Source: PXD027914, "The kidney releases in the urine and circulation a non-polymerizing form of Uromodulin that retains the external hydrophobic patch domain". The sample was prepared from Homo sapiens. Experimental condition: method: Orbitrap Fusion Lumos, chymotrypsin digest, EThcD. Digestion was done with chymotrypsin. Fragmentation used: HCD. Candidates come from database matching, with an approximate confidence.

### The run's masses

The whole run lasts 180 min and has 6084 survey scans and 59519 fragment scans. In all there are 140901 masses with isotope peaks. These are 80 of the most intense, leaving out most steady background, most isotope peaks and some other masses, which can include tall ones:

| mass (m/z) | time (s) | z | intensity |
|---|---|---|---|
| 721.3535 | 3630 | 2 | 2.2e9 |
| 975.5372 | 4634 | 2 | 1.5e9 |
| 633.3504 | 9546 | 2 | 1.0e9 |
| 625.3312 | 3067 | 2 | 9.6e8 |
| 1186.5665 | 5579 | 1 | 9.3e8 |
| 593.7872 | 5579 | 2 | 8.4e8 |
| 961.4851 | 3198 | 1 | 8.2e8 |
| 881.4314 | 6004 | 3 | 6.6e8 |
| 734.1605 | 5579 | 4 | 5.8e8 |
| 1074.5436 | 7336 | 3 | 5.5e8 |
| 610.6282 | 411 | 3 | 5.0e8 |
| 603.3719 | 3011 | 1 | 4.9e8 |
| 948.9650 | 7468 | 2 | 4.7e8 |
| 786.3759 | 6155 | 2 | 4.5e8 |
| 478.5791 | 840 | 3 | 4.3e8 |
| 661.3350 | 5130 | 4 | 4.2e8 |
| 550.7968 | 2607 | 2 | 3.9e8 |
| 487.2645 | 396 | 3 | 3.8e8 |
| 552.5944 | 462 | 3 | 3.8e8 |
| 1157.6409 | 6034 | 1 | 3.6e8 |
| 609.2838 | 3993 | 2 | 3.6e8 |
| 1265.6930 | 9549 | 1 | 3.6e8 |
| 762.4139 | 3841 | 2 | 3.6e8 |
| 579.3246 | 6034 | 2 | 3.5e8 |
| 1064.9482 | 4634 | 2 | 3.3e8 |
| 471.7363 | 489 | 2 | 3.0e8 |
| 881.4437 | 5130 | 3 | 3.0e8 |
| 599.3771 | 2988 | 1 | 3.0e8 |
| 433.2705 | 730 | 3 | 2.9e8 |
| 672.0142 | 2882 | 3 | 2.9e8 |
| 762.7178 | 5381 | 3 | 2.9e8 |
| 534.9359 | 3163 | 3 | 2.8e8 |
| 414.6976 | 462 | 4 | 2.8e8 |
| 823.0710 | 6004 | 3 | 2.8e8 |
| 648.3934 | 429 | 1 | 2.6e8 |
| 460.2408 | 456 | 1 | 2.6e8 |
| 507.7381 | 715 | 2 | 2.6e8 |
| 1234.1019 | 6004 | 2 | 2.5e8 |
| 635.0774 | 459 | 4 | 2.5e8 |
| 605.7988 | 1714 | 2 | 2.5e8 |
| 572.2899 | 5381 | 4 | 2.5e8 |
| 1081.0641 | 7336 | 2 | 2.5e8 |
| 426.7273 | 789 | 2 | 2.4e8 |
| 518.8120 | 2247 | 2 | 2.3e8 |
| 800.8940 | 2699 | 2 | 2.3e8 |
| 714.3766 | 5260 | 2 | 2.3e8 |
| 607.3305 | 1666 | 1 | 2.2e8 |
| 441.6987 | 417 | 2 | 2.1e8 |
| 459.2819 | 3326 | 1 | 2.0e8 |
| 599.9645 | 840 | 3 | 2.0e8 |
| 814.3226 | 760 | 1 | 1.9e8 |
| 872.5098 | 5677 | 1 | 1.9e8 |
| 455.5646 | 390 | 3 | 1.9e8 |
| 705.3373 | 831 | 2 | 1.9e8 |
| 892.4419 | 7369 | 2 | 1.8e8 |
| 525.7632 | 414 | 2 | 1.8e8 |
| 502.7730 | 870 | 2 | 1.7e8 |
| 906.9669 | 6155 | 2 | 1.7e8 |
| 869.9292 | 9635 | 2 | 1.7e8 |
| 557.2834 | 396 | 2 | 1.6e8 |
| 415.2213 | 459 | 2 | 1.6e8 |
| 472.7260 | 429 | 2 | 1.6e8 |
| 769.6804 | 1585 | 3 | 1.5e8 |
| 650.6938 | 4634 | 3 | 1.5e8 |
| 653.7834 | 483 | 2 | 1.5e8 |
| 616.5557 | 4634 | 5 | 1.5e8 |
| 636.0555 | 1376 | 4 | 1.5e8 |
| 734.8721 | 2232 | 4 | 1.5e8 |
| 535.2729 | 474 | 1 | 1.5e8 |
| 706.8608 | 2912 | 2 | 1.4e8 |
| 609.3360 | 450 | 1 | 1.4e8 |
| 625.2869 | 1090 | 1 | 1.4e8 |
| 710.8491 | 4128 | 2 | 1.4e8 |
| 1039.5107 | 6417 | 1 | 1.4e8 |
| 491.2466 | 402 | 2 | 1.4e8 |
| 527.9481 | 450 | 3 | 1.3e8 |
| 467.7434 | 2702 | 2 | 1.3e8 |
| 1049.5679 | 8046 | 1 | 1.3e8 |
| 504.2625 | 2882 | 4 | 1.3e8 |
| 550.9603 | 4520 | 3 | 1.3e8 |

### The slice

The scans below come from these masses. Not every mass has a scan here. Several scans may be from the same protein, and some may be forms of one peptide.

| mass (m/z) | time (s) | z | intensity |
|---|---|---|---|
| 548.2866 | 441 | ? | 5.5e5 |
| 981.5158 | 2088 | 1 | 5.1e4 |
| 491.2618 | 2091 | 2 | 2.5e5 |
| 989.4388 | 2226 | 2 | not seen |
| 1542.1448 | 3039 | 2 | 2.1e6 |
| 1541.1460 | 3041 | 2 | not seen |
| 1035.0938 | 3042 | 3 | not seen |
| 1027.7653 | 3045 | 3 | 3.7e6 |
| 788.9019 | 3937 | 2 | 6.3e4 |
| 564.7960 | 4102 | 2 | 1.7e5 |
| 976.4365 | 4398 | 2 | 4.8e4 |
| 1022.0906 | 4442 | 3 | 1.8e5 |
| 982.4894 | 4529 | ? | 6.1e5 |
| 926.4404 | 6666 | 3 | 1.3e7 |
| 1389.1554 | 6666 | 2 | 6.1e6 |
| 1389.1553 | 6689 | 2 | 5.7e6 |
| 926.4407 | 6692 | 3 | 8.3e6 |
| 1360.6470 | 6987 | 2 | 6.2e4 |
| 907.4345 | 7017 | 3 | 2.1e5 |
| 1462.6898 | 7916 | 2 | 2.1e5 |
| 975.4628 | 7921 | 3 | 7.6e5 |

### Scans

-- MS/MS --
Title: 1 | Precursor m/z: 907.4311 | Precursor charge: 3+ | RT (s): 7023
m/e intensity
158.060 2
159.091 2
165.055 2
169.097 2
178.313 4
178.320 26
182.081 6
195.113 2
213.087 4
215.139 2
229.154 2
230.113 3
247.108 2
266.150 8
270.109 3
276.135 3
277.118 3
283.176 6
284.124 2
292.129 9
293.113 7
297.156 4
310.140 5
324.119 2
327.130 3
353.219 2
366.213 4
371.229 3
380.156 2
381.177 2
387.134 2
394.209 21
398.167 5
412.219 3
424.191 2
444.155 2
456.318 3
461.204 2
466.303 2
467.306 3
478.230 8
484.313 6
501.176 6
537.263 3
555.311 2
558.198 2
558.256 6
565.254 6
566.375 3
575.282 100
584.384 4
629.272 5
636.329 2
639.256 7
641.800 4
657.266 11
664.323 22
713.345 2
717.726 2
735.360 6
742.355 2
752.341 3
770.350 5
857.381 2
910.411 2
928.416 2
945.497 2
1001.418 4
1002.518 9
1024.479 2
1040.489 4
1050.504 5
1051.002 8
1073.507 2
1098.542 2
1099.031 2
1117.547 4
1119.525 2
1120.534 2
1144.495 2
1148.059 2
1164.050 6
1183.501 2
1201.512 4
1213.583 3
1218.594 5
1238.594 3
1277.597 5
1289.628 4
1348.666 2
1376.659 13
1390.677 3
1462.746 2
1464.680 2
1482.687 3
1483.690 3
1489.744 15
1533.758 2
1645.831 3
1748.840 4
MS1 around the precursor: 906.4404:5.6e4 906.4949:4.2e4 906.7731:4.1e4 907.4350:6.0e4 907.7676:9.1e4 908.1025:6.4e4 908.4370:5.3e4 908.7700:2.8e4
Putative peptide: GPDAC(cam)GVISATDGPLAPC(cam)HGLVPPAQY
Confidence: secure
Other candidates: none in contention
Protein: IgGFc-binding protein (FCGBP, Q9Y6R7)
Marked peaks: {"182.081": "y1", "266.150": "int. PPA", "270.109": "b3", "284.124": "int. PDA", "292.129": "y2-H2O", "293.113": "y2-NH3", "297.156": "int. PAQ", "310.140": "y2", "371.229": "int. VISA", "381.177": "y3", "394.209": "int. PPAQ", "444.155": "int. PDAC(cam)", "461.204": "y4-NH3", "478.230": "y4", "501.176": "b5", "558.198": "b6", "558.256": "y5-NH3", "565.254": "int. PC(cam)HGL", "575.282": "y5", "629.272": "a7", "639.256": "b7-H2O", "657.266": "b7", "664.323": "int. PC(cam)HGLV", "742.355": "a8", "752.341": "b8-H2O", "770.350": "b8", "857.381": "b9", "910.411": "b10-H2O", "928.416": "b10", "1073.507": "b22^2", "1144.495": "b12", "1183.501": "b13-H2O", "1201.512": "b13", "1238.594": "y11", "1464.680": "b16-H2O", "1482.687": "b16", "1483.690": "b16 iso1"}

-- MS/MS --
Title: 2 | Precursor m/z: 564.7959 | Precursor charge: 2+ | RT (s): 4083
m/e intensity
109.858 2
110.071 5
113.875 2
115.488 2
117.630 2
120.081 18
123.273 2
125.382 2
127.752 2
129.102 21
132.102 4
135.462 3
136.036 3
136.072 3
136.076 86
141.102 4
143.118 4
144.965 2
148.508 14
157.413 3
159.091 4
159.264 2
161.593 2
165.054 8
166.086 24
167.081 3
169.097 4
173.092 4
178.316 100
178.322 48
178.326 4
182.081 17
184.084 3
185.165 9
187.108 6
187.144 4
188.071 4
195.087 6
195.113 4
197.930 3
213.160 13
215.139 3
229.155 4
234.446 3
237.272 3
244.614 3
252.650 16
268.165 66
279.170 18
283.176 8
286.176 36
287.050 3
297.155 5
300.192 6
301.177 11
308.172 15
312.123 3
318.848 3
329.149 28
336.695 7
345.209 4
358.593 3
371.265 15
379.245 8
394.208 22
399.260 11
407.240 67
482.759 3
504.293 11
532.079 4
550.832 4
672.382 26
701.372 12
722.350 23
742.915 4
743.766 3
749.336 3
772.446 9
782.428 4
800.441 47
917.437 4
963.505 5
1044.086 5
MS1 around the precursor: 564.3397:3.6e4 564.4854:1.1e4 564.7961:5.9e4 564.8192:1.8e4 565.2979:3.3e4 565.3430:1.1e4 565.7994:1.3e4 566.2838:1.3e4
Putative peptide: HGLVPPAQYF
Confidence: secure
Other candidates: none in contention
Protein: IgGFc-binding protein (FCGBP, Q9Y6R7)
Marked peaks: {"110.071": "imm. H", "120.081": "imm. F", "136.076": "imm. Y", "141.102": "int. PA-CO", "166.086": "y1", "169.097": "int. PA", "185.165": "int. LV-CO", "195.087": "b2", "195.113": "int. PP", "213.160": "int. LV", "252.650": "b5^2", "297.155": "int. PAQ", "301.177": "b6^2", "308.172": "b3", "329.149": "y2", "336.695": "b7^2", "379.245": "a4", "394.208": "int. PPAQ", "407.240": "b4", "504.293": "b5", "672.382": "b7", "722.350": "y6", "772.446": "a8", "782.428": "b8-H2O", "800.441": "b8", "963.505": "b9"}

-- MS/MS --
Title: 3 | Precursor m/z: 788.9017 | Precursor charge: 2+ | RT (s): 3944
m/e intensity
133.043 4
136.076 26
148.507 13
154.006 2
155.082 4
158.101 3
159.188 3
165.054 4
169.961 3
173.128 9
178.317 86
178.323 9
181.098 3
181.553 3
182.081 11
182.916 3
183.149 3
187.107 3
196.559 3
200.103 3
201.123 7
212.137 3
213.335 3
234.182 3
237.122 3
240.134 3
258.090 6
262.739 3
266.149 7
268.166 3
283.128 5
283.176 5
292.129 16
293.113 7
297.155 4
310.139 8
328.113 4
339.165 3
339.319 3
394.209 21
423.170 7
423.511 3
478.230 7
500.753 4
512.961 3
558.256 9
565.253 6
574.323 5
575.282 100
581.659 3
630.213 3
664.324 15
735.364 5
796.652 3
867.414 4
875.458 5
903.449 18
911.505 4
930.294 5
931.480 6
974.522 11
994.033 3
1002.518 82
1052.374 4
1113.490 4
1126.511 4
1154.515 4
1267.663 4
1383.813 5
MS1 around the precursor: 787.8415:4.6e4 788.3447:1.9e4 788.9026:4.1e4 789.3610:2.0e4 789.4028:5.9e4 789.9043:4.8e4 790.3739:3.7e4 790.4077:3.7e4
Compared with scan 1, the neutral mass is about 1143.48 Da lighter. Shared peaks include that scan's y1, y2, y4 and y5.
Putative peptide: GPLAPC(cam)HGLVPPAQY
Confidence: secure
Other candidates: none in contention
Protein: IgGFc-binding protein (FCGBP, Q9Y6R7)
Marked peaks: {"133.043": "imm. C(cam)", "136.076": "imm. Y", "155.082": "b2", "182.081": "y1", "200.103": "int. AQ", "258.090": "int. PC(cam)", "266.149": "int. PPA", "268.166": "b3", "292.129": "y2-H2O", "293.113": "y2-NH3", "297.155": "int. PAQ", "310.139": "y2", "394.209": "int. PPAQ", "478.230": "y4", "558.256": "y5-NH3", "565.253": "int. PC(cam)HGL", "575.282": "y5", "664.324": "int. PC(cam)HGLV", "875.458": "a9", "903.449": "b9", "974.522": "a10", "1002.518": "b10", "1267.663": "b13"}

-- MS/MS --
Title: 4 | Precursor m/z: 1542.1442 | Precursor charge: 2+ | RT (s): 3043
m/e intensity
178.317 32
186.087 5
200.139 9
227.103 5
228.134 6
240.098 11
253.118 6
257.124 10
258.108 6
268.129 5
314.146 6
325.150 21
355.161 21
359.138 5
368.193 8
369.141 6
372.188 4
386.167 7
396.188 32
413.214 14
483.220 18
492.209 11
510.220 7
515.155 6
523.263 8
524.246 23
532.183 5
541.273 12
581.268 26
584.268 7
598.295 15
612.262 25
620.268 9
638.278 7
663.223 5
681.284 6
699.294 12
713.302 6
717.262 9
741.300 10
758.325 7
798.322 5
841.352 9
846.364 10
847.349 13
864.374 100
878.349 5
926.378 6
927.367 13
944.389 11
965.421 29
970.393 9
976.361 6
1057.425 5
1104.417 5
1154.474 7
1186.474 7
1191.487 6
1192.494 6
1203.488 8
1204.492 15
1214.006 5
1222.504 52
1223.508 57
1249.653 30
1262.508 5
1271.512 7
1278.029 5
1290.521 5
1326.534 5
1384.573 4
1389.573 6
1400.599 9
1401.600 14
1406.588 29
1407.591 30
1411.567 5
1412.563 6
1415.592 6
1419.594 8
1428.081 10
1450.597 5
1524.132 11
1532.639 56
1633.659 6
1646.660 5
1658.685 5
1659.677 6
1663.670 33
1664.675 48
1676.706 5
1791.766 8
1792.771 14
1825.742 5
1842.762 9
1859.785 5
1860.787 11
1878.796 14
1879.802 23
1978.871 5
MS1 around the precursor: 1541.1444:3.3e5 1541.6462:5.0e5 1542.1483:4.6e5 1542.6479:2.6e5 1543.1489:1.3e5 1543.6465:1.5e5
Putative peptide: QVGGAQGC(cam)GEC(cam)VSKPC(cam)PSPC(cam)TPEQQESF with an M+2 precursor
Confidence: secure
Other candidates: none in contention
Protein: IgGFc-binding protein (FCGBP, Q9Y6R7)
Marked peaks: {"186.087": "int. QG", "200.139": "a2", "227.103": "int. PE", "228.134": "b2", "240.098": "int. EQ-H2O", "253.118": "y2", "257.124": "int. QQ", "258.108": "int. EQ", "268.129": "b3-NH3", "314.146": "int. GGAQ", "325.150": "b4-NH3", "355.161": "int. PEQ", "359.138": "int. PC(cam)T", "386.167": "int. EQQ", "396.188": "b5-NH3", "413.214": "b5", "483.220": "int. PEQQ", "492.209": "y4-H2O", "510.220": "y4", "523.263": "b6-H2O", "524.246": "b6-NH3", "541.273": "b6", "581.268": "b7-NH3", "598.295": "b7", "612.262": "int. PEQQE", "620.268": "y5-H2O", "638.278": "y5", "699.294": "int. PEQQES", "741.300": "b8-NH3", "758.325": "b8", "798.322": "b9-NH3", "846.364": "y7-H2O", "847.349": "y7-NH3", "864.374": "y7", "926.378": "b10-H2O", "927.367": "b10-NH3", "944.389": "b10", "965.421": "y8", "1104.417": "b11", "1203.488": "b12", "1204.492": "y10-H2O", "1214.006": "b23-NH3^2", "1222.504": "y10", "1223.508": "y10 iso1", "1262.508": "y22-NH3^2", "1278.029": "b24-NH3^2", "1290.521": "b13", "1326.534": "y23-NH3^2", "1389.573": "y12-NH3", "1400.599": "b14-H2O", "1401.600": "b14-NH3", "1406.588": "y12", "1407.591": "y12 iso1", "1532.639": "prec-NH3^2", "1646.660": "y14-NH3", "1658.685": "b16-NH3", "1659.677": "b16-NH3 iso1", "1663.670": "y14", "1664.675": "y14 iso1", "1791.766": "y15", "1792.771": "y15 iso1", "1842.762": "b18-NH3", "1859.785": "b18", "1860.787": "y16-H2O", "1878.796": "y16", "1879.802": "y16 iso1"}

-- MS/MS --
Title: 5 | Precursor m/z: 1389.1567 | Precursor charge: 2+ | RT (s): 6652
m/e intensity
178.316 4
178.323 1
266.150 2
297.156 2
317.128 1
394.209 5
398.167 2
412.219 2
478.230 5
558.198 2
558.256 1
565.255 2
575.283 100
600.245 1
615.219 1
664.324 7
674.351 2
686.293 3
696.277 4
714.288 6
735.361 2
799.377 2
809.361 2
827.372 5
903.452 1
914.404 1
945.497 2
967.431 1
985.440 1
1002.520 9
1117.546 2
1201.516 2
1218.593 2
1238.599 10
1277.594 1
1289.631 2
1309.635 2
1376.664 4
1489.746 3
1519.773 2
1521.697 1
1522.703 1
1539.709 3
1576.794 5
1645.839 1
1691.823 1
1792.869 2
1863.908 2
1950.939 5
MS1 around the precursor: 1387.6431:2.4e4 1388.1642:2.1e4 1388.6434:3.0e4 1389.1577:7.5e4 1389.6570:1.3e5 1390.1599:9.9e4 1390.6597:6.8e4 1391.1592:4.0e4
Relative to scan 1, this peptide measures about 57.03 Da heavier. The peaks in common include that scan's y4, y5 and y11. Moved by the same mass: that scan's b5 to 558.198 (b6 here), b6 to 615.219 (b7 here), b7 to 714.288 (b8 here), b8 to 827.372 (b9 here), b9 to 914.404 (b10 here).
Putative peptide: GGPDAC(cam)GVISATDGPLAPC(cam)HGLVPPAQY
Confidence: secure
Other candidates: none in contention
Protein: IgGFc-binding protein (FCGBP, Q9Y6R7)
Marked peaks: {"266.150": "int. PPA", "297.156": "int. PAQ", "317.128": "int. C(cam)GV", "394.209": "int. PPAQ", "398.167": "b5", "478.230": "y4", "558.198": "b6", "558.256": "y5-NH3", "565.255": "int. PC(cam)HGL", "575.283": "y5", "600.245": "int. PDAC(cam)GV", "615.219": "b7", "664.324": "int. PC(cam)HGLV", "674.351": "y6", "686.293": "a8", "696.277": "b8-H2O", "714.288": "b8", "799.377": "a9", "809.361": "b9-H2O", "827.372": "b9", "914.404": "b10", "967.431": "b20^2", "985.440": "b11", "1201.516": "b13", "1238.599": "y11", "1309.635": "y12", "1519.773": "y14", "1521.697": "b17-H2O", "1522.703": "b17-H2O iso1", "1539.709": "b17", "1576.794": "y15", "1691.823": "y16", "1792.869": "y17", "1863.908": "y18", "1950.939": "y19"}

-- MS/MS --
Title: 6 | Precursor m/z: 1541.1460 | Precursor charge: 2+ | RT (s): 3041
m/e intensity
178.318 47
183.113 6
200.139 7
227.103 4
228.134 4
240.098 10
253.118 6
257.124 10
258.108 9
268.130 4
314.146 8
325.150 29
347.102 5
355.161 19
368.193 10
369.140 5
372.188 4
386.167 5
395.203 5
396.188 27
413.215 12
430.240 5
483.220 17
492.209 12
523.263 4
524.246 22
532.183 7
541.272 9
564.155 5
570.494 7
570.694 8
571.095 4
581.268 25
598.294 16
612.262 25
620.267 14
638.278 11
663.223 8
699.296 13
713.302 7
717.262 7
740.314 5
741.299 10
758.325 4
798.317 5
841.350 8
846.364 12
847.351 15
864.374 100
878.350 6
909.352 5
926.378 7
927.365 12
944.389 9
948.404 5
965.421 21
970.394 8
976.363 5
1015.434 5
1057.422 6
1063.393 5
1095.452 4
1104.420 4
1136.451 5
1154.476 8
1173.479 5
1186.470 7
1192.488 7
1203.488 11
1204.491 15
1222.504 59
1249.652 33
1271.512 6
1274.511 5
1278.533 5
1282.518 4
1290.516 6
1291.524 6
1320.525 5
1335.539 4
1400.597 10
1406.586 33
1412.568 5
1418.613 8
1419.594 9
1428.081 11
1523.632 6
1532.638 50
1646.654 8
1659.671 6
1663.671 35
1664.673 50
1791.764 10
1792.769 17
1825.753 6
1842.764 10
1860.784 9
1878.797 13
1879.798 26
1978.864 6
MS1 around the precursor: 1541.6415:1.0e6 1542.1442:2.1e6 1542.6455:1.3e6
Putative peptide: QVGGAQGC(cam)GEC(cam)VSKPC(cam)PSPC(cam)TPEQQESF
Confidence: secure
Other candidates: none in contention
Protein: IgGFc-binding protein (FCGBP, Q9Y6R7)
Marked peaks: {"200.139": "a2", "227.103": "int. PE", "228.134": "b2", "240.098": "int. EQ-H2O", "253.118": "y2", "257.124": "int. QQ", "258.108": "int. EQ", "268.130": "b3-NH3", "314.146": "int. GGAQ", "325.150": "b4-NH3", "347.102": "int. C(cam)GE", "355.161": "int. PEQ", "386.167": "int. EQQ", "395.203": "b5-H2O", "396.188": "b5-NH3", "413.215": "b5", "483.220": "int. PEQQ", "492.209": "y4-H2O", "523.263": "b6-H2O", "524.246": "b6-NH3", "541.272": "b6", "581.268": "b7-NH3", "598.294": "b7", "612.262": "int. PEQQE", "620.267": "y5-H2O", "638.278": "y5", "699.296": "int. PEQQES", "740.314": "b8-H2O", "741.299": "b8-NH3", "758.325": "b8", "798.317": "b9-NH3", "846.364": "y7-H2O", "847.351": "y7-NH3", "864.374": "y7", "926.378": "b10-H2O", "927.365": "b10-NH3", "944.389": "b10", "965.421": "y8", "1104.420": "b11", "1186.470": "b12-NH3", "1203.488": "b12", "1204.491": "y10-H2O", "1222.504": "y10", "1290.516": "b13", "1291.524": "y11-H2O", "1400.597": "b14-H2O", "1406.586": "y12", "1418.613": "b14", "1532.638": "prec-NH3^2", "1646.654": "y14-NH3", "1663.671": "y14", "1664.673": "y14 iso1", "1791.764": "y15", "1792.769": "y15 iso1", "1842.764": "b18-NH3", "1860.784": "y16-H2O", "1878.797": "y16", "1879.798": "y16 iso1"}

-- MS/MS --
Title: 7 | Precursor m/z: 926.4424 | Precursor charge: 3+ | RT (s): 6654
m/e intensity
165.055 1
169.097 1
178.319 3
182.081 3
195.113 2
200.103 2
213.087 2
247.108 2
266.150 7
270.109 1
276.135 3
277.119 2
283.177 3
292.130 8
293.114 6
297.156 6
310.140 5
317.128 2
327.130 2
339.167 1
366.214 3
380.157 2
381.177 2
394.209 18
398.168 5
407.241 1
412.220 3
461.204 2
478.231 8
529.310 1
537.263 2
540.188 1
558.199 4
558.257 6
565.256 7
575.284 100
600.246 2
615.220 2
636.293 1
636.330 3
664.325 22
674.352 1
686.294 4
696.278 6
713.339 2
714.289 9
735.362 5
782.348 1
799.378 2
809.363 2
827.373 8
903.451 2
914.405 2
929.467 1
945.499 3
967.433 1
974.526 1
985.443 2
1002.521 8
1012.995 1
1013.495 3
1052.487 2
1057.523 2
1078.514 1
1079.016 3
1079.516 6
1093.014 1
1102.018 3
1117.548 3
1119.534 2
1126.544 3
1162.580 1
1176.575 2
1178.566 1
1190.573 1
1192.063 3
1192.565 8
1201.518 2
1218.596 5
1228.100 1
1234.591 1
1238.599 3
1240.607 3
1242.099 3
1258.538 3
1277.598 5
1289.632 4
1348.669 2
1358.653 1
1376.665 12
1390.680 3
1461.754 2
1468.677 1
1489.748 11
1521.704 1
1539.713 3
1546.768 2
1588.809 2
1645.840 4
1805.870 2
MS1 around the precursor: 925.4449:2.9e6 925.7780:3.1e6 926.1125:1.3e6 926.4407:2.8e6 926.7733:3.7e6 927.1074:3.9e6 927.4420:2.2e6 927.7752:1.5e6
Same neutral mass as scan 5, at another charge and at about the same time. Shared peaks include scan 5's b11, b13, b17, b20^2, y4, y5, y6 and y11.
Putative peptide: GGPDAC(cam)GVISATDGPLAPC(cam)HGLVPPAQY
Confidence: secure
Other candidates: none in contention
Protein: IgGFc-binding protein (FCGBP, Q9Y6R7)
Marked peaks: {"169.097": "int. AP", "182.081": "y1", "195.113": "int. PP", "200.103": "int. AQ", "213.087": "int. PD", "266.150": "int. PPA", "270.109": "int. GPD", "292.130": "y2-H2O", "293.114": "y2-NH3", "297.156": "int. PAQ", "310.140": "y2", "317.128": "int. C(cam)GV", "327.130": "b4", "380.157": "b5-H2O", "381.177": "y3", "394.209": "int. PPAQ", "398.168": "b5", "407.241": "int. HGLV", "461.204": "y4-NH3", "478.231": "y4", "540.188": "b6-H2O", "558.199": "b6", "558.257": "y5-NH3", "565.256": "int. PC(cam)HGL", "575.284": "y5", "600.246": "int. PDAC(cam)GV", "615.220": "b7", "664.325": "int. PC(cam)HGLV", "674.352": "y6", "686.294": "a8", "696.278": "b8-H2O", "714.289": "b8", "799.378": "a9", "809.363": "b9-H2O", "827.373": "b9", "914.405": "b10", "967.433": "b20^2", "985.443": "b11", "1052.487": "b22^2", "1093.014": "b23-H2O^2", "1102.018": "b23^2", "1190.573": "y23^2", "1201.518": "b13", "1234.591": "b26^2", "1238.599": "y11", "1258.538": "b14", "1468.677": "b16", "1521.704": "b17-H2O", "1539.713": "b17"}

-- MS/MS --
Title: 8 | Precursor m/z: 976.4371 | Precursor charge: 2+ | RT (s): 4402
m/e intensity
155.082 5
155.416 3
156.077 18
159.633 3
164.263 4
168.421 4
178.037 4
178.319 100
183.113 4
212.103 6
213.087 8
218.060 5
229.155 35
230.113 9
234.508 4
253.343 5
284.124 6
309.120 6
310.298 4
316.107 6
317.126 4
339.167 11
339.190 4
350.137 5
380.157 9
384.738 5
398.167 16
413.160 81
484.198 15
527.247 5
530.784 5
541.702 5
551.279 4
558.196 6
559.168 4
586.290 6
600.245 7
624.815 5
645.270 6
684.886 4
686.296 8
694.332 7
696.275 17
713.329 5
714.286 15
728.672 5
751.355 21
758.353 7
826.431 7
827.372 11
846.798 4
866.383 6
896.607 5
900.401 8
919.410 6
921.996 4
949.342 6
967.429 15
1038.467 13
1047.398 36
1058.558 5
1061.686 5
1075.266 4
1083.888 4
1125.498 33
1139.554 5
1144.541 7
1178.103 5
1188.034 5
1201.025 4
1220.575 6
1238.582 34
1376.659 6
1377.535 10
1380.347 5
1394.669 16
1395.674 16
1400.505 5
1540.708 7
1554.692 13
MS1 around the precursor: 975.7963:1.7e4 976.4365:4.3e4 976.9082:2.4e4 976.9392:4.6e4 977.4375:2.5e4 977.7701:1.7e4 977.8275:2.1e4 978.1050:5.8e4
Against scan 5, the neutral mass is about 825.44 Da lighter. The peaks in common include scan 5's b5, b6, b8 and b9. Moved by the same mass: scan 5's y11 to 413.160 (y3 here), y12 to 484.198 (y4 here), y14 to 694.332 (y6 here), y15 to 751.355 (y7 here), y16 to 866.383 (y8 here).
Putative peptide: GGPDAC(cam)GVISATDGPLAPC(cam)H
Confidence: secure
Other candidates: none in contention
Protein: IgGFc-binding protein (FCGBP, Q9Y6R7)
Marked peaks: {"155.082": "int. GP", "156.077": "y1", "212.103": "b3", "213.087": "int. PD", "218.060": "int. C(cam)G", "284.124": "int. PDA", "309.120": "b4-H2O", "316.107": "y2", "317.126": "int. C(cam)GV", "380.157": "b5-H2O", "398.167": "b5", "413.160": "y3", "484.198": "y4", "558.196": "b6", "600.245": "int. PDAC(cam)GV", "686.296": "a8", "694.332": "y6", "696.275": "b8-H2O", "714.286": "b8", "751.355": "y7", "827.372": "b9", "866.383": "y8", "919.410": "y18^2", "967.429": "y9", "1038.467": "y10", "1125.498": "y11", "1220.575": "y12-H2O", "1238.582": "y12", "1376.659": "y14-H2O", "1394.669": "y14", "1395.674": "y14 iso1", "1554.692": "y15"}

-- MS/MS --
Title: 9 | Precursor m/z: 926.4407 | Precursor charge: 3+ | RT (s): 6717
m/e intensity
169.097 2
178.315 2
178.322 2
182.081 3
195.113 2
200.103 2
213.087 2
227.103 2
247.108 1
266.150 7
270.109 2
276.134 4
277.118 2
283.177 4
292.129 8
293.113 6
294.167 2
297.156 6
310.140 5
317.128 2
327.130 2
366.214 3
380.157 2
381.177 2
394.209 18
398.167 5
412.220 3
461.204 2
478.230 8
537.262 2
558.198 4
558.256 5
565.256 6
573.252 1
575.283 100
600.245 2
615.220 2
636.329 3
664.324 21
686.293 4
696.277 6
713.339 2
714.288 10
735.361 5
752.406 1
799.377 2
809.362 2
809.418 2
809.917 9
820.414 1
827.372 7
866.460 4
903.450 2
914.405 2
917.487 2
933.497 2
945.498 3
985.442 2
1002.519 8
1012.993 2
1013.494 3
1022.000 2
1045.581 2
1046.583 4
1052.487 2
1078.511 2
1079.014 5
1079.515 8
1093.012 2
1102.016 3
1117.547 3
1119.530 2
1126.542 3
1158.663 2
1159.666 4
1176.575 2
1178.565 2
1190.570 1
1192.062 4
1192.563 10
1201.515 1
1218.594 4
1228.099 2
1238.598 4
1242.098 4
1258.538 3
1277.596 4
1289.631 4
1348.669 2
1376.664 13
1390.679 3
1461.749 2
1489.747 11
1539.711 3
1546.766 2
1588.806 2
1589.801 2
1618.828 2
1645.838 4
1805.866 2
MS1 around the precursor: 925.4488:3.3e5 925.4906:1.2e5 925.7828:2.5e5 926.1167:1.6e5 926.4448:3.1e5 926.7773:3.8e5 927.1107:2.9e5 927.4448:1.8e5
The same neutral mass as scan 5, in a different charge state. Shared peaks include scan 5's b9, b10, b11, b13, b17, y4, y5 and y11.
Putative peptide: GGPDAC(cam)GVISATDGPLAPC(cam)HGLVPPAQY
Confidence: secure
Other candidates: none in contention
Protein: IgGFc-binding protein (FCGBP, Q9Y6R7)
Marked peaks: {"169.097": "int. AP", "182.081": "y1", "195.113": "int. PP", "200.103": "int. AQ", "213.087": "int. PD", "266.150": "int. PPA", "270.109": "int. GPD", "292.129": "y2-H2O", "293.113": "y2-NH3", "297.156": "int. PAQ", "310.140": "y2", "317.128": "int. C(cam)GV", "327.130": "b4", "380.157": "b5-H2O", "381.177": "y3", "394.209": "int. PPAQ", "398.167": "b5", "461.204": "y4-NH3", "478.230": "y4", "558.198": "b6", "558.256": "y5-NH3", "565.256": "int. PC(cam)HGL", "575.283": "y5", "600.245": "int. PDAC(cam)GV", "615.220": "b7", "664.324": "int. PC(cam)HGLV", "686.293": "a8", "696.277": "b8-H2O", "714.288": "b8", "799.377": "a9", "809.362": "b9-H2O", "827.372": "b9", "914.405": "b10", "985.442": "b11", "1052.487": "b22^2", "1093.012": "b23-H2O^2", "1102.016": "b23^2", "1190.570": "y23^2", "1201.515": "b13", "1238.598": "y11", "1258.538": "b14", "1539.711": "b17"}

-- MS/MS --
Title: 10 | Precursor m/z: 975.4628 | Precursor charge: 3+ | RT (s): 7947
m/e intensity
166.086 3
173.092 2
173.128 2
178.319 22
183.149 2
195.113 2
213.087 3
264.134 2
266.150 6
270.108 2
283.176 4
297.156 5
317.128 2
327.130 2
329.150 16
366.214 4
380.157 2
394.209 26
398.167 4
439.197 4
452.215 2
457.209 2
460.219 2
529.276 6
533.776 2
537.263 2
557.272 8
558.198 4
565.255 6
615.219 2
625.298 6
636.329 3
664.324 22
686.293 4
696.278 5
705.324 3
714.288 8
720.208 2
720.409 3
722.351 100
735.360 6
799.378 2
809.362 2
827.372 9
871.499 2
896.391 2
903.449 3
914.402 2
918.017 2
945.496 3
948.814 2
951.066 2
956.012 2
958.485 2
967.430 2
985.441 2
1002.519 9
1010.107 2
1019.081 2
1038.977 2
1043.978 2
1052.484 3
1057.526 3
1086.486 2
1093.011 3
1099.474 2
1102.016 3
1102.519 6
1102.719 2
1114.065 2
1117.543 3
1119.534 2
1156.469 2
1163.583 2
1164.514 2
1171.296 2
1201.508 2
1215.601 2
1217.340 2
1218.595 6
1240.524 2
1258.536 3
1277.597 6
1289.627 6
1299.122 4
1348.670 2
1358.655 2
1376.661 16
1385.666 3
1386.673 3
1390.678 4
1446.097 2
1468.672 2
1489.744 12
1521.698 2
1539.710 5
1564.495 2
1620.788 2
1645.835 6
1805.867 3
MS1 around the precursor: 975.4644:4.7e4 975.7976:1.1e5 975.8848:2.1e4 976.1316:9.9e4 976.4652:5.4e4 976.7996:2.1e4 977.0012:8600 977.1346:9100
Against scan 7, this peptide measures about 147.06 Da heavier. Shared peaks include scan 7's b11, b13, b14, b16, b17, b20^2, b22^2 and b23^2. Shifted by that mass: that scan's y1 to 329.150 (y2 here), y2 to 457.209 (y3 here), y4 to 625.298 (y5 here), y5 to 722.351 (y6 here), y11 to 1385.666 (y12 here).
Putative peptide: GGPDAC(cam)GVISATDGPLAPC(cam)HGLVPPAQYF
Confidence: secure
Other candidates: none in contention
Protein: IgGFc-binding protein (FCGBP, Q9Y6R7)
Marked peaks: {"166.086": "y1", "173.092": "int. AT", "195.113": "int. PP", "213.087": "int. PD", "266.150": "int. PPA", "270.108": "int. GPD", "297.156": "int. PAQ", "317.128": "int. C(cam)GV", "327.130": "b4", "329.150": "y2", "380.157": "b5-H2O", "394.209": "int. PPAQ", "398.167": "b5", "439.197": "y3-H2O", "457.209": "y3", "460.219": "int. PAQY", "557.272": "int. PPAQY", "558.198": "b6", "565.255": "int. PC(cam)HGL", "615.219": "b7", "625.298": "y5", "664.324": "int. PC(cam)HGLV", "686.293": "a8", "696.278": "b8-H2O", "705.324": "y6-NH3", "714.288": "b8", "722.351": "y6", "799.378": "a9", "809.362": "b9-H2O", "827.372": "b9", "896.391": "b10-H2O", "914.402": "b10", "967.430": "b20^2", "985.441": "b11", "1052.484": "b22^2", "1086.486": "b12", "1093.011": "b23-H2O^2", "1102.016": "b23^2", "1102.519": "b23^2 iso1", "1201.508": "b13", "1240.524": "b14-H2O", "1258.536": "b14", "1385.666": "y12", "1386.673": "y12 iso1", "1468.672": "b16", "1521.698": "b17-H2O", "1539.710": "b17"}

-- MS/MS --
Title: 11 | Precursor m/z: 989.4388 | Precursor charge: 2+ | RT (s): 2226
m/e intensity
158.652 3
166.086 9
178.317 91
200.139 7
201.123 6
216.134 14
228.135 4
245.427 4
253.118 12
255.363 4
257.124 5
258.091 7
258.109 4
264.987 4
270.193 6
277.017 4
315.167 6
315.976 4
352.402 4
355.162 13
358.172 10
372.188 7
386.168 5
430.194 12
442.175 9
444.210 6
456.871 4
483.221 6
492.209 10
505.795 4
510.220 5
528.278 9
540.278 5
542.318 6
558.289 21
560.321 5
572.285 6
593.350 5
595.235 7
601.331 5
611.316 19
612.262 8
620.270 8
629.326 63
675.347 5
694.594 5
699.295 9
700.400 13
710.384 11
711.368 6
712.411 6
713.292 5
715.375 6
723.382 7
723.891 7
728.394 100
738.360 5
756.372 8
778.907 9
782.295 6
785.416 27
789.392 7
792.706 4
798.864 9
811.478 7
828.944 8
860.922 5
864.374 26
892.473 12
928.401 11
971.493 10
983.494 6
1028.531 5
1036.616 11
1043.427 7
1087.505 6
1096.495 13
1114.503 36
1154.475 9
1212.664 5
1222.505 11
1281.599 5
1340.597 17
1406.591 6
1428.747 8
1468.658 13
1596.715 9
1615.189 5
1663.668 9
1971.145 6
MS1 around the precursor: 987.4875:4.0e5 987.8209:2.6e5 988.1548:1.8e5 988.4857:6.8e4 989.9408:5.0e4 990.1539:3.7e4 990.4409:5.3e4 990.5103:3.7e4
Relative to scan 6, this peptide measures about 1103.41 Da lighter. Recurring here: scan 6's y2, y7, y10, y12 and y14.
Putative peptide: VSKPC(cam)PSPC(cam)TPEQQESF
Confidence: secure
Other candidates: none in contention
Protein: IgGFc-binding protein (FCGBP, Q9Y6R7)
Marked peaks: {"166.086": "y1", "253.118": "y2", "355.162": "int. PEQ", "386.168": "int. EQQ", "442.175": "int. PC(cam)PS", "483.221": "int. PEQQ", "492.209": "y4-H2O", "510.220": "y4", "572.285": "b5", "612.262": "int. PEQQE", "620.270": "y5-H2O", "699.295": "int. PEQQES", "713.292": "int. PC(cam)TPEQ", "738.360": "b7-H2O", "756.372": "b7", "798.864": "b14^2", "864.374": "y7", "1096.495": "b10-H2O", "1114.503": "b10", "1222.505": "y10", "1340.597": "b12", "1406.591": "y12", "1468.658": "b13", "1596.715": "b14", "1663.668": "y14"}

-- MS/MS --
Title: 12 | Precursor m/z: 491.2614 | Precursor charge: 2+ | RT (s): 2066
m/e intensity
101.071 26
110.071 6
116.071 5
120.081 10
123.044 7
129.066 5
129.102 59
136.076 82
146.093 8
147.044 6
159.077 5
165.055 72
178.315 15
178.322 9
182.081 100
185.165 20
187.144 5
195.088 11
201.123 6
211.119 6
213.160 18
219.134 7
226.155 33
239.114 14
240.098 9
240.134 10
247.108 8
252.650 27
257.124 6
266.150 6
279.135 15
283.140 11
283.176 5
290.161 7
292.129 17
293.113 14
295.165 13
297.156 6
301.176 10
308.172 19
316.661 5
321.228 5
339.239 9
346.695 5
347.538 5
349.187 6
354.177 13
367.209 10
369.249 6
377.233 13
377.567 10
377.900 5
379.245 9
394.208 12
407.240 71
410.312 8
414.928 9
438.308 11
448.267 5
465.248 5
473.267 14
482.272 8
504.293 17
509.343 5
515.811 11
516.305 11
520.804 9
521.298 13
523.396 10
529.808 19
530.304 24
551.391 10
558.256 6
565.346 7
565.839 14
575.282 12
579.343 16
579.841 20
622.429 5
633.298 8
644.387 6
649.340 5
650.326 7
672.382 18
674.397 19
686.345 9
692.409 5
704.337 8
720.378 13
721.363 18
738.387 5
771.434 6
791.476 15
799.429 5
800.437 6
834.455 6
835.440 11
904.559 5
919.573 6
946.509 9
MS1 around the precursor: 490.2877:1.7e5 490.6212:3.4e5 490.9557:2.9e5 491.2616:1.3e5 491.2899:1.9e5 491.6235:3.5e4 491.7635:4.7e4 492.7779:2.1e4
Against scan 2, this peptide measures about 147.07 Da lighter. Recurring here: scan 2's b2, b3, b4, b5, b5^2, b6^2, b7 and b8. Shifted by that mass: scan 2's y2 to 182.081 (y1 here), y6 to 575.282 (y5 here).
Putative peptide: HGLVPPAQY
Confidence: secure
Other candidates: none in contention
Protein: IgGFc-binding protein (FCGBP, Q9Y6R7)
Marked peaks: {"101.071": "imm. Q", "110.071": "imm. H", "136.076": "imm. Y", "182.081": "y1", "195.088": "b2", "252.650": "b5^2", "266.150": "int. PPA", "290.161": "b3-H2O", "292.129": "y2-H2O", "293.113": "y2-NH3", "297.156": "int. PAQ", "301.176": "b6^2", "308.172": "b3", "379.245": "a4", "394.208": "int. PPAQ", "407.240": "b4", "504.293": "b5", "558.256": "y5-NH3", "575.282": "y5", "644.387": "a7", "672.382": "b7", "800.437": "b8"}

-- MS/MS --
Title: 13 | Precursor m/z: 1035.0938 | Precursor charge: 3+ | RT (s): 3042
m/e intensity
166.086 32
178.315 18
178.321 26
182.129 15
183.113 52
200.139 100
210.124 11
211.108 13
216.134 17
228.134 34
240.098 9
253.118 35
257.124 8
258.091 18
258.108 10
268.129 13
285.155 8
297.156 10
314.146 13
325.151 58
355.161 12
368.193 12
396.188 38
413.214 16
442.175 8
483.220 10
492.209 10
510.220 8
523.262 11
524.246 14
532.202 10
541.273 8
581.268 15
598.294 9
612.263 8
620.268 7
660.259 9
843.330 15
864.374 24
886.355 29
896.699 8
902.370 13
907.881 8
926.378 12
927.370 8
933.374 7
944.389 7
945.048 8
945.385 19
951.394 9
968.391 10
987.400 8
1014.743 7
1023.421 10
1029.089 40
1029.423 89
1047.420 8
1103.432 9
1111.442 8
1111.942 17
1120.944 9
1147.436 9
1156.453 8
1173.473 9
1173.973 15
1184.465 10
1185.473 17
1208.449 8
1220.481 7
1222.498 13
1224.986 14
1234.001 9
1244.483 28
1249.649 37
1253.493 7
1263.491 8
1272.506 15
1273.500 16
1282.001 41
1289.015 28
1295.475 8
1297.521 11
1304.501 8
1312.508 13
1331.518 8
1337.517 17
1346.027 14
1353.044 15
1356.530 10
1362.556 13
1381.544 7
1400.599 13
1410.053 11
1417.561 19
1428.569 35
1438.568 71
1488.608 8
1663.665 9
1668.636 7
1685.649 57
Against scan 6, the neutral mass is about 21.98 Da heavier. Shared peaks include scan 6's b2, b5, b6, b7, b10 and y2. Moved by the same mass: scan 6's y5 to 660.259, y7 to 886.355, y8 to 987.400, y10 to 1244.483, y12 to 1428.569.
Putative peptide: QVGGAQGC(cam)GEC(cam)VSKPC(cam)PSPC(cam)TPEQQESF + a sodium ion in place of a proton (+21.982 Da) (site open)
Confidence: probable
Other candidates: none in contention
Protein: IgGFc-binding protein (FCGBP, Q9Y6R7)
Marked peaks: {"166.086": "y1", "200.139": "a2", "210.124": "b2-H2O", "211.108": "b2-NH3", "216.134": "int. SK", "228.134": "b2", "240.098": "int. EQ-H2O", "253.118": "y2", "257.124": "int. QQ", "258.091": "int. PC(cam)", "258.108": "int. EQ", "268.129": "b3-NH3", "285.155": "b3", "314.146": "int. GGAQ", "325.151": "b4-NH3", "355.161": "int. PEQ", "396.188": "b5-NH3", "413.214": "b5", "442.175": "int. PC(cam)PS", "483.220": "int. PEQQ", "523.262": "b6-H2O", "524.246": "b6-NH3", "532.202": "y4", "541.273": "b6", "581.268": "b7-NH3", "598.294": "b7", "660.259": "y5", "886.355": "y7", "926.378": "b10-H2O", "927.370": "b10-NH3", "944.389": "b10", "987.400": "y8", "1029.089": "prec-H2O^3", "1029.423": "prec-NH3^3", "1147.436": "y9", "1173.473": "y20^2", "1173.973": "y20^2 iso1", "1185.473": "b12-H2O", "1222.498": "b23^2", "1244.483": "y10", "1253.493": "y21^2", "1272.506": "b13-H2O", "1273.500": "b13-NH3", "1282.001": "y22^2", "1331.518": "y11", "1337.517": "y23-NH3^2", "1346.027": "y23^2", "1381.544": "y24^2", "1400.599": "b14-H2O", "1410.053": "y25^2", "1417.561": "b26-NH3^2", "1428.569": "y12", "1438.568": "y26^2", "1668.636": "y14-NH3", "1685.649": "y14"}

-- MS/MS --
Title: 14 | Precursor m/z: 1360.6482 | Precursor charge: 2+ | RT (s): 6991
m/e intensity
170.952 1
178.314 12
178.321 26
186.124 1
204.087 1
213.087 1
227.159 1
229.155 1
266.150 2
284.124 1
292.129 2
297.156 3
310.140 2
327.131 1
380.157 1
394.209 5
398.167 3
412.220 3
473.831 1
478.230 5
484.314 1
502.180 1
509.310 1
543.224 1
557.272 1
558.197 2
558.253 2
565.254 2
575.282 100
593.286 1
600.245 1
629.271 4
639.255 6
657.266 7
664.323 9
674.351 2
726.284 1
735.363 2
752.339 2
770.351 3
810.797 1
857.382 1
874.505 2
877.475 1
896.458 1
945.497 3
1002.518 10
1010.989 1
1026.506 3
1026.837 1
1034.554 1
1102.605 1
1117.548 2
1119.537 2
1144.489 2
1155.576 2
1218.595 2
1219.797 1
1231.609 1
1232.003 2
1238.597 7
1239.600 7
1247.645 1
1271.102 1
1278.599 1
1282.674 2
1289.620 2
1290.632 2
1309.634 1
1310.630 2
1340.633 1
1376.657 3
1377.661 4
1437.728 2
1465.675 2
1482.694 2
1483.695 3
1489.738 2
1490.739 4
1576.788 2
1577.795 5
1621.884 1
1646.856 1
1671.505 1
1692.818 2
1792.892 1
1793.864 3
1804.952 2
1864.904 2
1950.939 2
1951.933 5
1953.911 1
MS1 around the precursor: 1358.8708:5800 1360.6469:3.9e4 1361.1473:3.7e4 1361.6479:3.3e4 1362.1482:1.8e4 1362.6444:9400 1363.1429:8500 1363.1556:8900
The same neutral mass as scan 1, at another charge. The peaks in common include that scan's b8, b9, b12, b16, y2, y4, y5 and y11.
Putative peptide: GPDAC(cam)GVISATDGPLAPC(cam)HGLVPPAQY
Confidence: probable
Other candidates: none in contention
Protein: IgGFc-binding protein (FCGBP, Q9Y6R7)
Marked peaks: {"213.087": "int. PD", "266.150": "int. PPA", "284.124": "int. PDA", "292.129": "y2-H2O", "297.156": "int. PAQ", "310.140": "y2", "394.209": "int. PPAQ", "478.230": "y4", "558.197": "b6", "558.253": "y5-NH3", "565.254": "int. PC(cam)HGL", "575.282": "y5", "600.245": "int. PDAC(cam)GV", "629.271": "a7", "639.255": "b7-H2O", "657.266": "b7", "664.323": "int. PC(cam)HGLV", "674.351": "y6", "752.339": "b8-H2O", "770.351": "b8", "857.382": "b9", "1144.489": "b12", "1238.597": "y11", "1239.600": "y11 iso1", "1309.634": "y12", "1482.694": "b16", "1483.695": "b16 iso1", "1576.788": "y15", "1950.939": "y19"}

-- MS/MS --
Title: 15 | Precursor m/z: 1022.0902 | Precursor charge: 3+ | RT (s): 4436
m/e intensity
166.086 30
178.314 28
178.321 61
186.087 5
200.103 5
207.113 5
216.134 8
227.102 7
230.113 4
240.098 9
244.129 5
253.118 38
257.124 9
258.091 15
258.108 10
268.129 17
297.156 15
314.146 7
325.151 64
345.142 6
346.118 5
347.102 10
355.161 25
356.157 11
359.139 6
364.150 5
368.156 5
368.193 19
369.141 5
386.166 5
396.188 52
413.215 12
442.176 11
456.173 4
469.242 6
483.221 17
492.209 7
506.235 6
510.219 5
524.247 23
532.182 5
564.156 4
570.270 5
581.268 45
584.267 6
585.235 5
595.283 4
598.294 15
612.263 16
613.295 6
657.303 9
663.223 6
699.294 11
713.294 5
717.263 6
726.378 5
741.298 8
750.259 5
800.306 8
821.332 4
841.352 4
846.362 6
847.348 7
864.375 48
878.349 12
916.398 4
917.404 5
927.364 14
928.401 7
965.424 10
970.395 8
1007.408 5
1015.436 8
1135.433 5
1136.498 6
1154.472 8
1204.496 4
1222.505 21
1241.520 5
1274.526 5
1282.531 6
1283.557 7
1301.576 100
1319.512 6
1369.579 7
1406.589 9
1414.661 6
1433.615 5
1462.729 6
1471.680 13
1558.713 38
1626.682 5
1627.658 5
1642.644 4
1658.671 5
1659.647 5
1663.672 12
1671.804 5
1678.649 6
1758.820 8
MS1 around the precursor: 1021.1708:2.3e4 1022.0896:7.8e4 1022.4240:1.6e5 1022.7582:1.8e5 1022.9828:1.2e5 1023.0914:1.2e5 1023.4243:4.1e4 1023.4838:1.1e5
Relative to scan 6, the neutral mass is about 17.03 Da lighter. The peaks in common include scan 6's y2, y7, y8, y10, y12 and y14. Moved by the same mass: scan 6's b5 to 396.188, b6 to 524.247, b7 to 581.268, b8 to 741.298, b10 to 927.364.
Putative peptide: (pyro)-QVGGAQGC(cam)GEC(cam)VSKPC(cam)PSPC(cam)TPEQQESF
Confidence: secure
Other candidates: none in contention
Protein: IgGFc-binding protein (FCGBP, Q9Y6R7)
Marked peaks: {"166.086": "y1", "186.087": "int. GGA", "253.118": "y2", "257.124": "int. GAQ", "268.129": "b3", "297.156": "a4", "314.146": "int. GGAQ", "325.151": "b4", "345.142": "int. QES", "346.118": "int. QGC(cam)", "347.102": "int. C(cam)GE", "355.161": "int. PEQ", "359.139": "int. PC(cam)T", "364.150": "y3-H2O", "368.156": "int. EQQ-H2O", "368.193": "a5", "386.166": "int. EQQ", "396.188": "b5", "442.176": "int. PC(cam)PS", "483.221": "int. PEQQ", "492.209": "y4-H2O", "506.235": "b6-H2O", "510.219": "y4", "524.247": "b6", "581.268": "b7", "585.235": "int. PC(cam)TPE", "612.263": "int. PEQQE", "699.294": "int. PEQQES", "713.294": "int. PC(cam)TPEQ", "741.298": "b8", "821.332": "b16-NH3^2", "846.362": "y7-H2O", "847.348": "y7-NH3", "864.375": "y7", "927.364": "b10", "965.424": "y8", "1204.496": "y10-H2O", "1222.505": "y10", "1406.589": "y12", "1658.671": "b16", "1663.672": "y14"}

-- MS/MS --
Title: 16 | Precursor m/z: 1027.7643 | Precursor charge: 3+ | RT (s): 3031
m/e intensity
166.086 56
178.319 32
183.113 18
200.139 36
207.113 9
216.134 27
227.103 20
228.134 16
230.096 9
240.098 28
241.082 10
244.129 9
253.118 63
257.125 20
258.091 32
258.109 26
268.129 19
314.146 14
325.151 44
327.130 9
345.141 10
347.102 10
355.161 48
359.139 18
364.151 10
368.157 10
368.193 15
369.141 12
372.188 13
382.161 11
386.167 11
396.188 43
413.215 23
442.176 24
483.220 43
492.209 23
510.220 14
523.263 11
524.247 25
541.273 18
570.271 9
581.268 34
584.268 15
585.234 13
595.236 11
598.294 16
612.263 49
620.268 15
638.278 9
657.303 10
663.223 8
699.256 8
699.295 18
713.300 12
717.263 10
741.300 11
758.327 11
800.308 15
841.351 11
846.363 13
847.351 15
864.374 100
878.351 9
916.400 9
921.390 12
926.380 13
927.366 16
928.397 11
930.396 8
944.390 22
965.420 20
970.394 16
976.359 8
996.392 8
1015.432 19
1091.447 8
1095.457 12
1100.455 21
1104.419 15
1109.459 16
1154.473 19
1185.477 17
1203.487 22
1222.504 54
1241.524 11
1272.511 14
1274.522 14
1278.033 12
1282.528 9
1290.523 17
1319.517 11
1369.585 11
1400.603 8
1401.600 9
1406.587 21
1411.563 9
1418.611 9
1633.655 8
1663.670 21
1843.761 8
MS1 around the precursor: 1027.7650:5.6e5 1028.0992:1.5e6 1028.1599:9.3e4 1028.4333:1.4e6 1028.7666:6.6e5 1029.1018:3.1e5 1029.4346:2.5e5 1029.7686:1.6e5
Same neutral mass as scan 6, at another charge and at about the same time. The peaks in common include that scan's b14, y2, y5, y7, y8, y10, y12 and y14.
Putative peptide: QVGGAQGC(cam)GEC(cam)VSKPC(cam)PSPC(cam)TPEQQESF
Confidence: secure
Other candidates: none in contention
Protein: IgGFc-binding protein (FCGBP, Q9Y6R7)
Marked peaks: {"166.086": "y1", "200.139": "a2", "216.134": "int. SK", "227.103": "int. PE", "228.134": "b2", "230.096": "int. PC(cam)-CO", "240.098": "int. EQ-H2O", "253.118": "y2", "257.125": "int. QQ", "258.091": "int. PC(cam)", "258.109": "int. EQ", "268.129": "b3-NH3", "314.146": "int. GGAQ", "325.151": "b4-NH3", "327.130": "int. QES-H2O", "345.141": "int. QES", "347.102": "int. C(cam)GE", "355.161": "int. PEQ", "359.139": "int. PC(cam)T", "364.151": "y3-H2O", "368.157": "int. EQQ-H2O", "382.161": "y3", "386.167": "int. EQQ", "396.188": "b5-NH3", "413.215": "b5", "442.176": "int. PC(cam)PS", "483.220": "int. PEQQ", "492.209": "y4-H2O", "510.220": "y4", "523.263": "b6-H2O", "524.247": "b6-NH3", "541.273": "b6", "581.268": "b7-NH3", "585.234": "int. PC(cam)TPE", "598.294": "b7", "612.263": "int. PEQQE", "620.268": "y5-H2O", "638.278": "y5", "699.256": "int. PC(cam)PSPC(cam)", "699.295": "int. PEQQES", "741.300": "b8-NH3", "758.327": "b8", "846.363": "y7-H2O", "847.351": "y7-NH3", "864.374": "y7", "916.400": "a10", "921.390": "b18-H2O^2", "926.380": "b10-H2O", "927.366": "b10-NH3", "930.396": "b18^2", "944.390": "b10", "965.420": "y8", "1100.455": "b21-H2O^2", "1104.419": "b11", "1109.459": "b21^2", "1185.477": "b12-H2O", "1203.487": "b12", "1222.504": "y10", "1272.511": "b13-H2O", "1278.033": "b24-NH3^2", "1290.523": "b13", "1400.603": "b14-H2O", "1401.600": "b14-NH3", "1406.587": "y12", "1418.611": "b14", "1663.670": "y14"}

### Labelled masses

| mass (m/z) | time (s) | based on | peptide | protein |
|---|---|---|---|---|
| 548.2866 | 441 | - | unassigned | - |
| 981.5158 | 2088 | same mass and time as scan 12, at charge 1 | HGLVPPAQY | FCGBP |
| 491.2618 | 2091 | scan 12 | HGLVPPAQY | FCGBP |
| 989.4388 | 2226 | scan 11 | VSKPC(cam)PSPC(cam)TPEQQESF | FCGBP |
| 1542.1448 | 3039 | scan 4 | QVGGAQGC(cam)GEC(cam)VSKPC(cam)PSPC(cam)TPEQQESF with an M+2 precursor | FCGBP |
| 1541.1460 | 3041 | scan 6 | QVGGAQGC(cam)GEC(cam)VSKPC(cam)PSPC(cam)TPEQQESF | FCGBP |
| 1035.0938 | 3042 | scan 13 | QVGGAQGC(cam)GEC(cam)VSKPC(cam)PSPC(cam)TPEQQESF + a sodium ion in place of a proton (+21.982 Da) (site open) | FCGBP |
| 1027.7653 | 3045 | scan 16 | QVGGAQGC(cam)GEC(cam)VSKPC(cam)PSPC(cam)TPEQQESF | FCGBP |
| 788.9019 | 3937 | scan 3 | GPLAPC(cam)HGLVPPAQY | FCGBP |
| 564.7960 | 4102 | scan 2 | HGLVPPAQYF | FCGBP |
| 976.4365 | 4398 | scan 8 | GGPDAC(cam)GVISATDGPLAPC(cam)H | FCGBP |
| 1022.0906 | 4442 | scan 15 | (pyro)-QVGGAQGC(cam)GEC(cam)VSKPC(cam)PSPC(cam)TPEQQESF | FCGBP |
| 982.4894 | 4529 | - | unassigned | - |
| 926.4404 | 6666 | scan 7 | GGPDAC(cam)GVISATDGPLAPC(cam)HGLVPPAQY | FCGBP |
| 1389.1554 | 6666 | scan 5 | GGPDAC(cam)GVISATDGPLAPC(cam)HGLVPPAQY | FCGBP |
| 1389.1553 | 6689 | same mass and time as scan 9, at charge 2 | GGPDAC(cam)GVISATDGPLAPC(cam)HGLVPPAQY | FCGBP |
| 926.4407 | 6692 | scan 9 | GGPDAC(cam)GVISATDGPLAPC(cam)HGLVPPAQY | FCGBP |
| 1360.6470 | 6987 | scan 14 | GPDAC(cam)GVISATDGPLAPC(cam)HGLVPPAQY | FCGBP |
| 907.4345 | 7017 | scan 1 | GPDAC(cam)GVISATDGPLAPC(cam)HGLVPPAQY | FCGBP |
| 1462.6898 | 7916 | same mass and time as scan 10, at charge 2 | GGPDAC(cam)GVISATDGPLAPC(cam)HGLVPPAQYF | FCGBP |
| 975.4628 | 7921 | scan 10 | GGPDAC(cam)GVISATDGPLAPC(cam)HGLVPPAQYF | FCGBP |

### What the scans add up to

- Scans 1, 2, 3, 4, 5, 6, 7, 8, 9, 10, 11, 12, 13, 14, 15 and 16: 9 peptides of IgGFc-binding protein (FCGBP, Q9Y6R7). These scans cover residues 2233-2289 of its 5405 residues.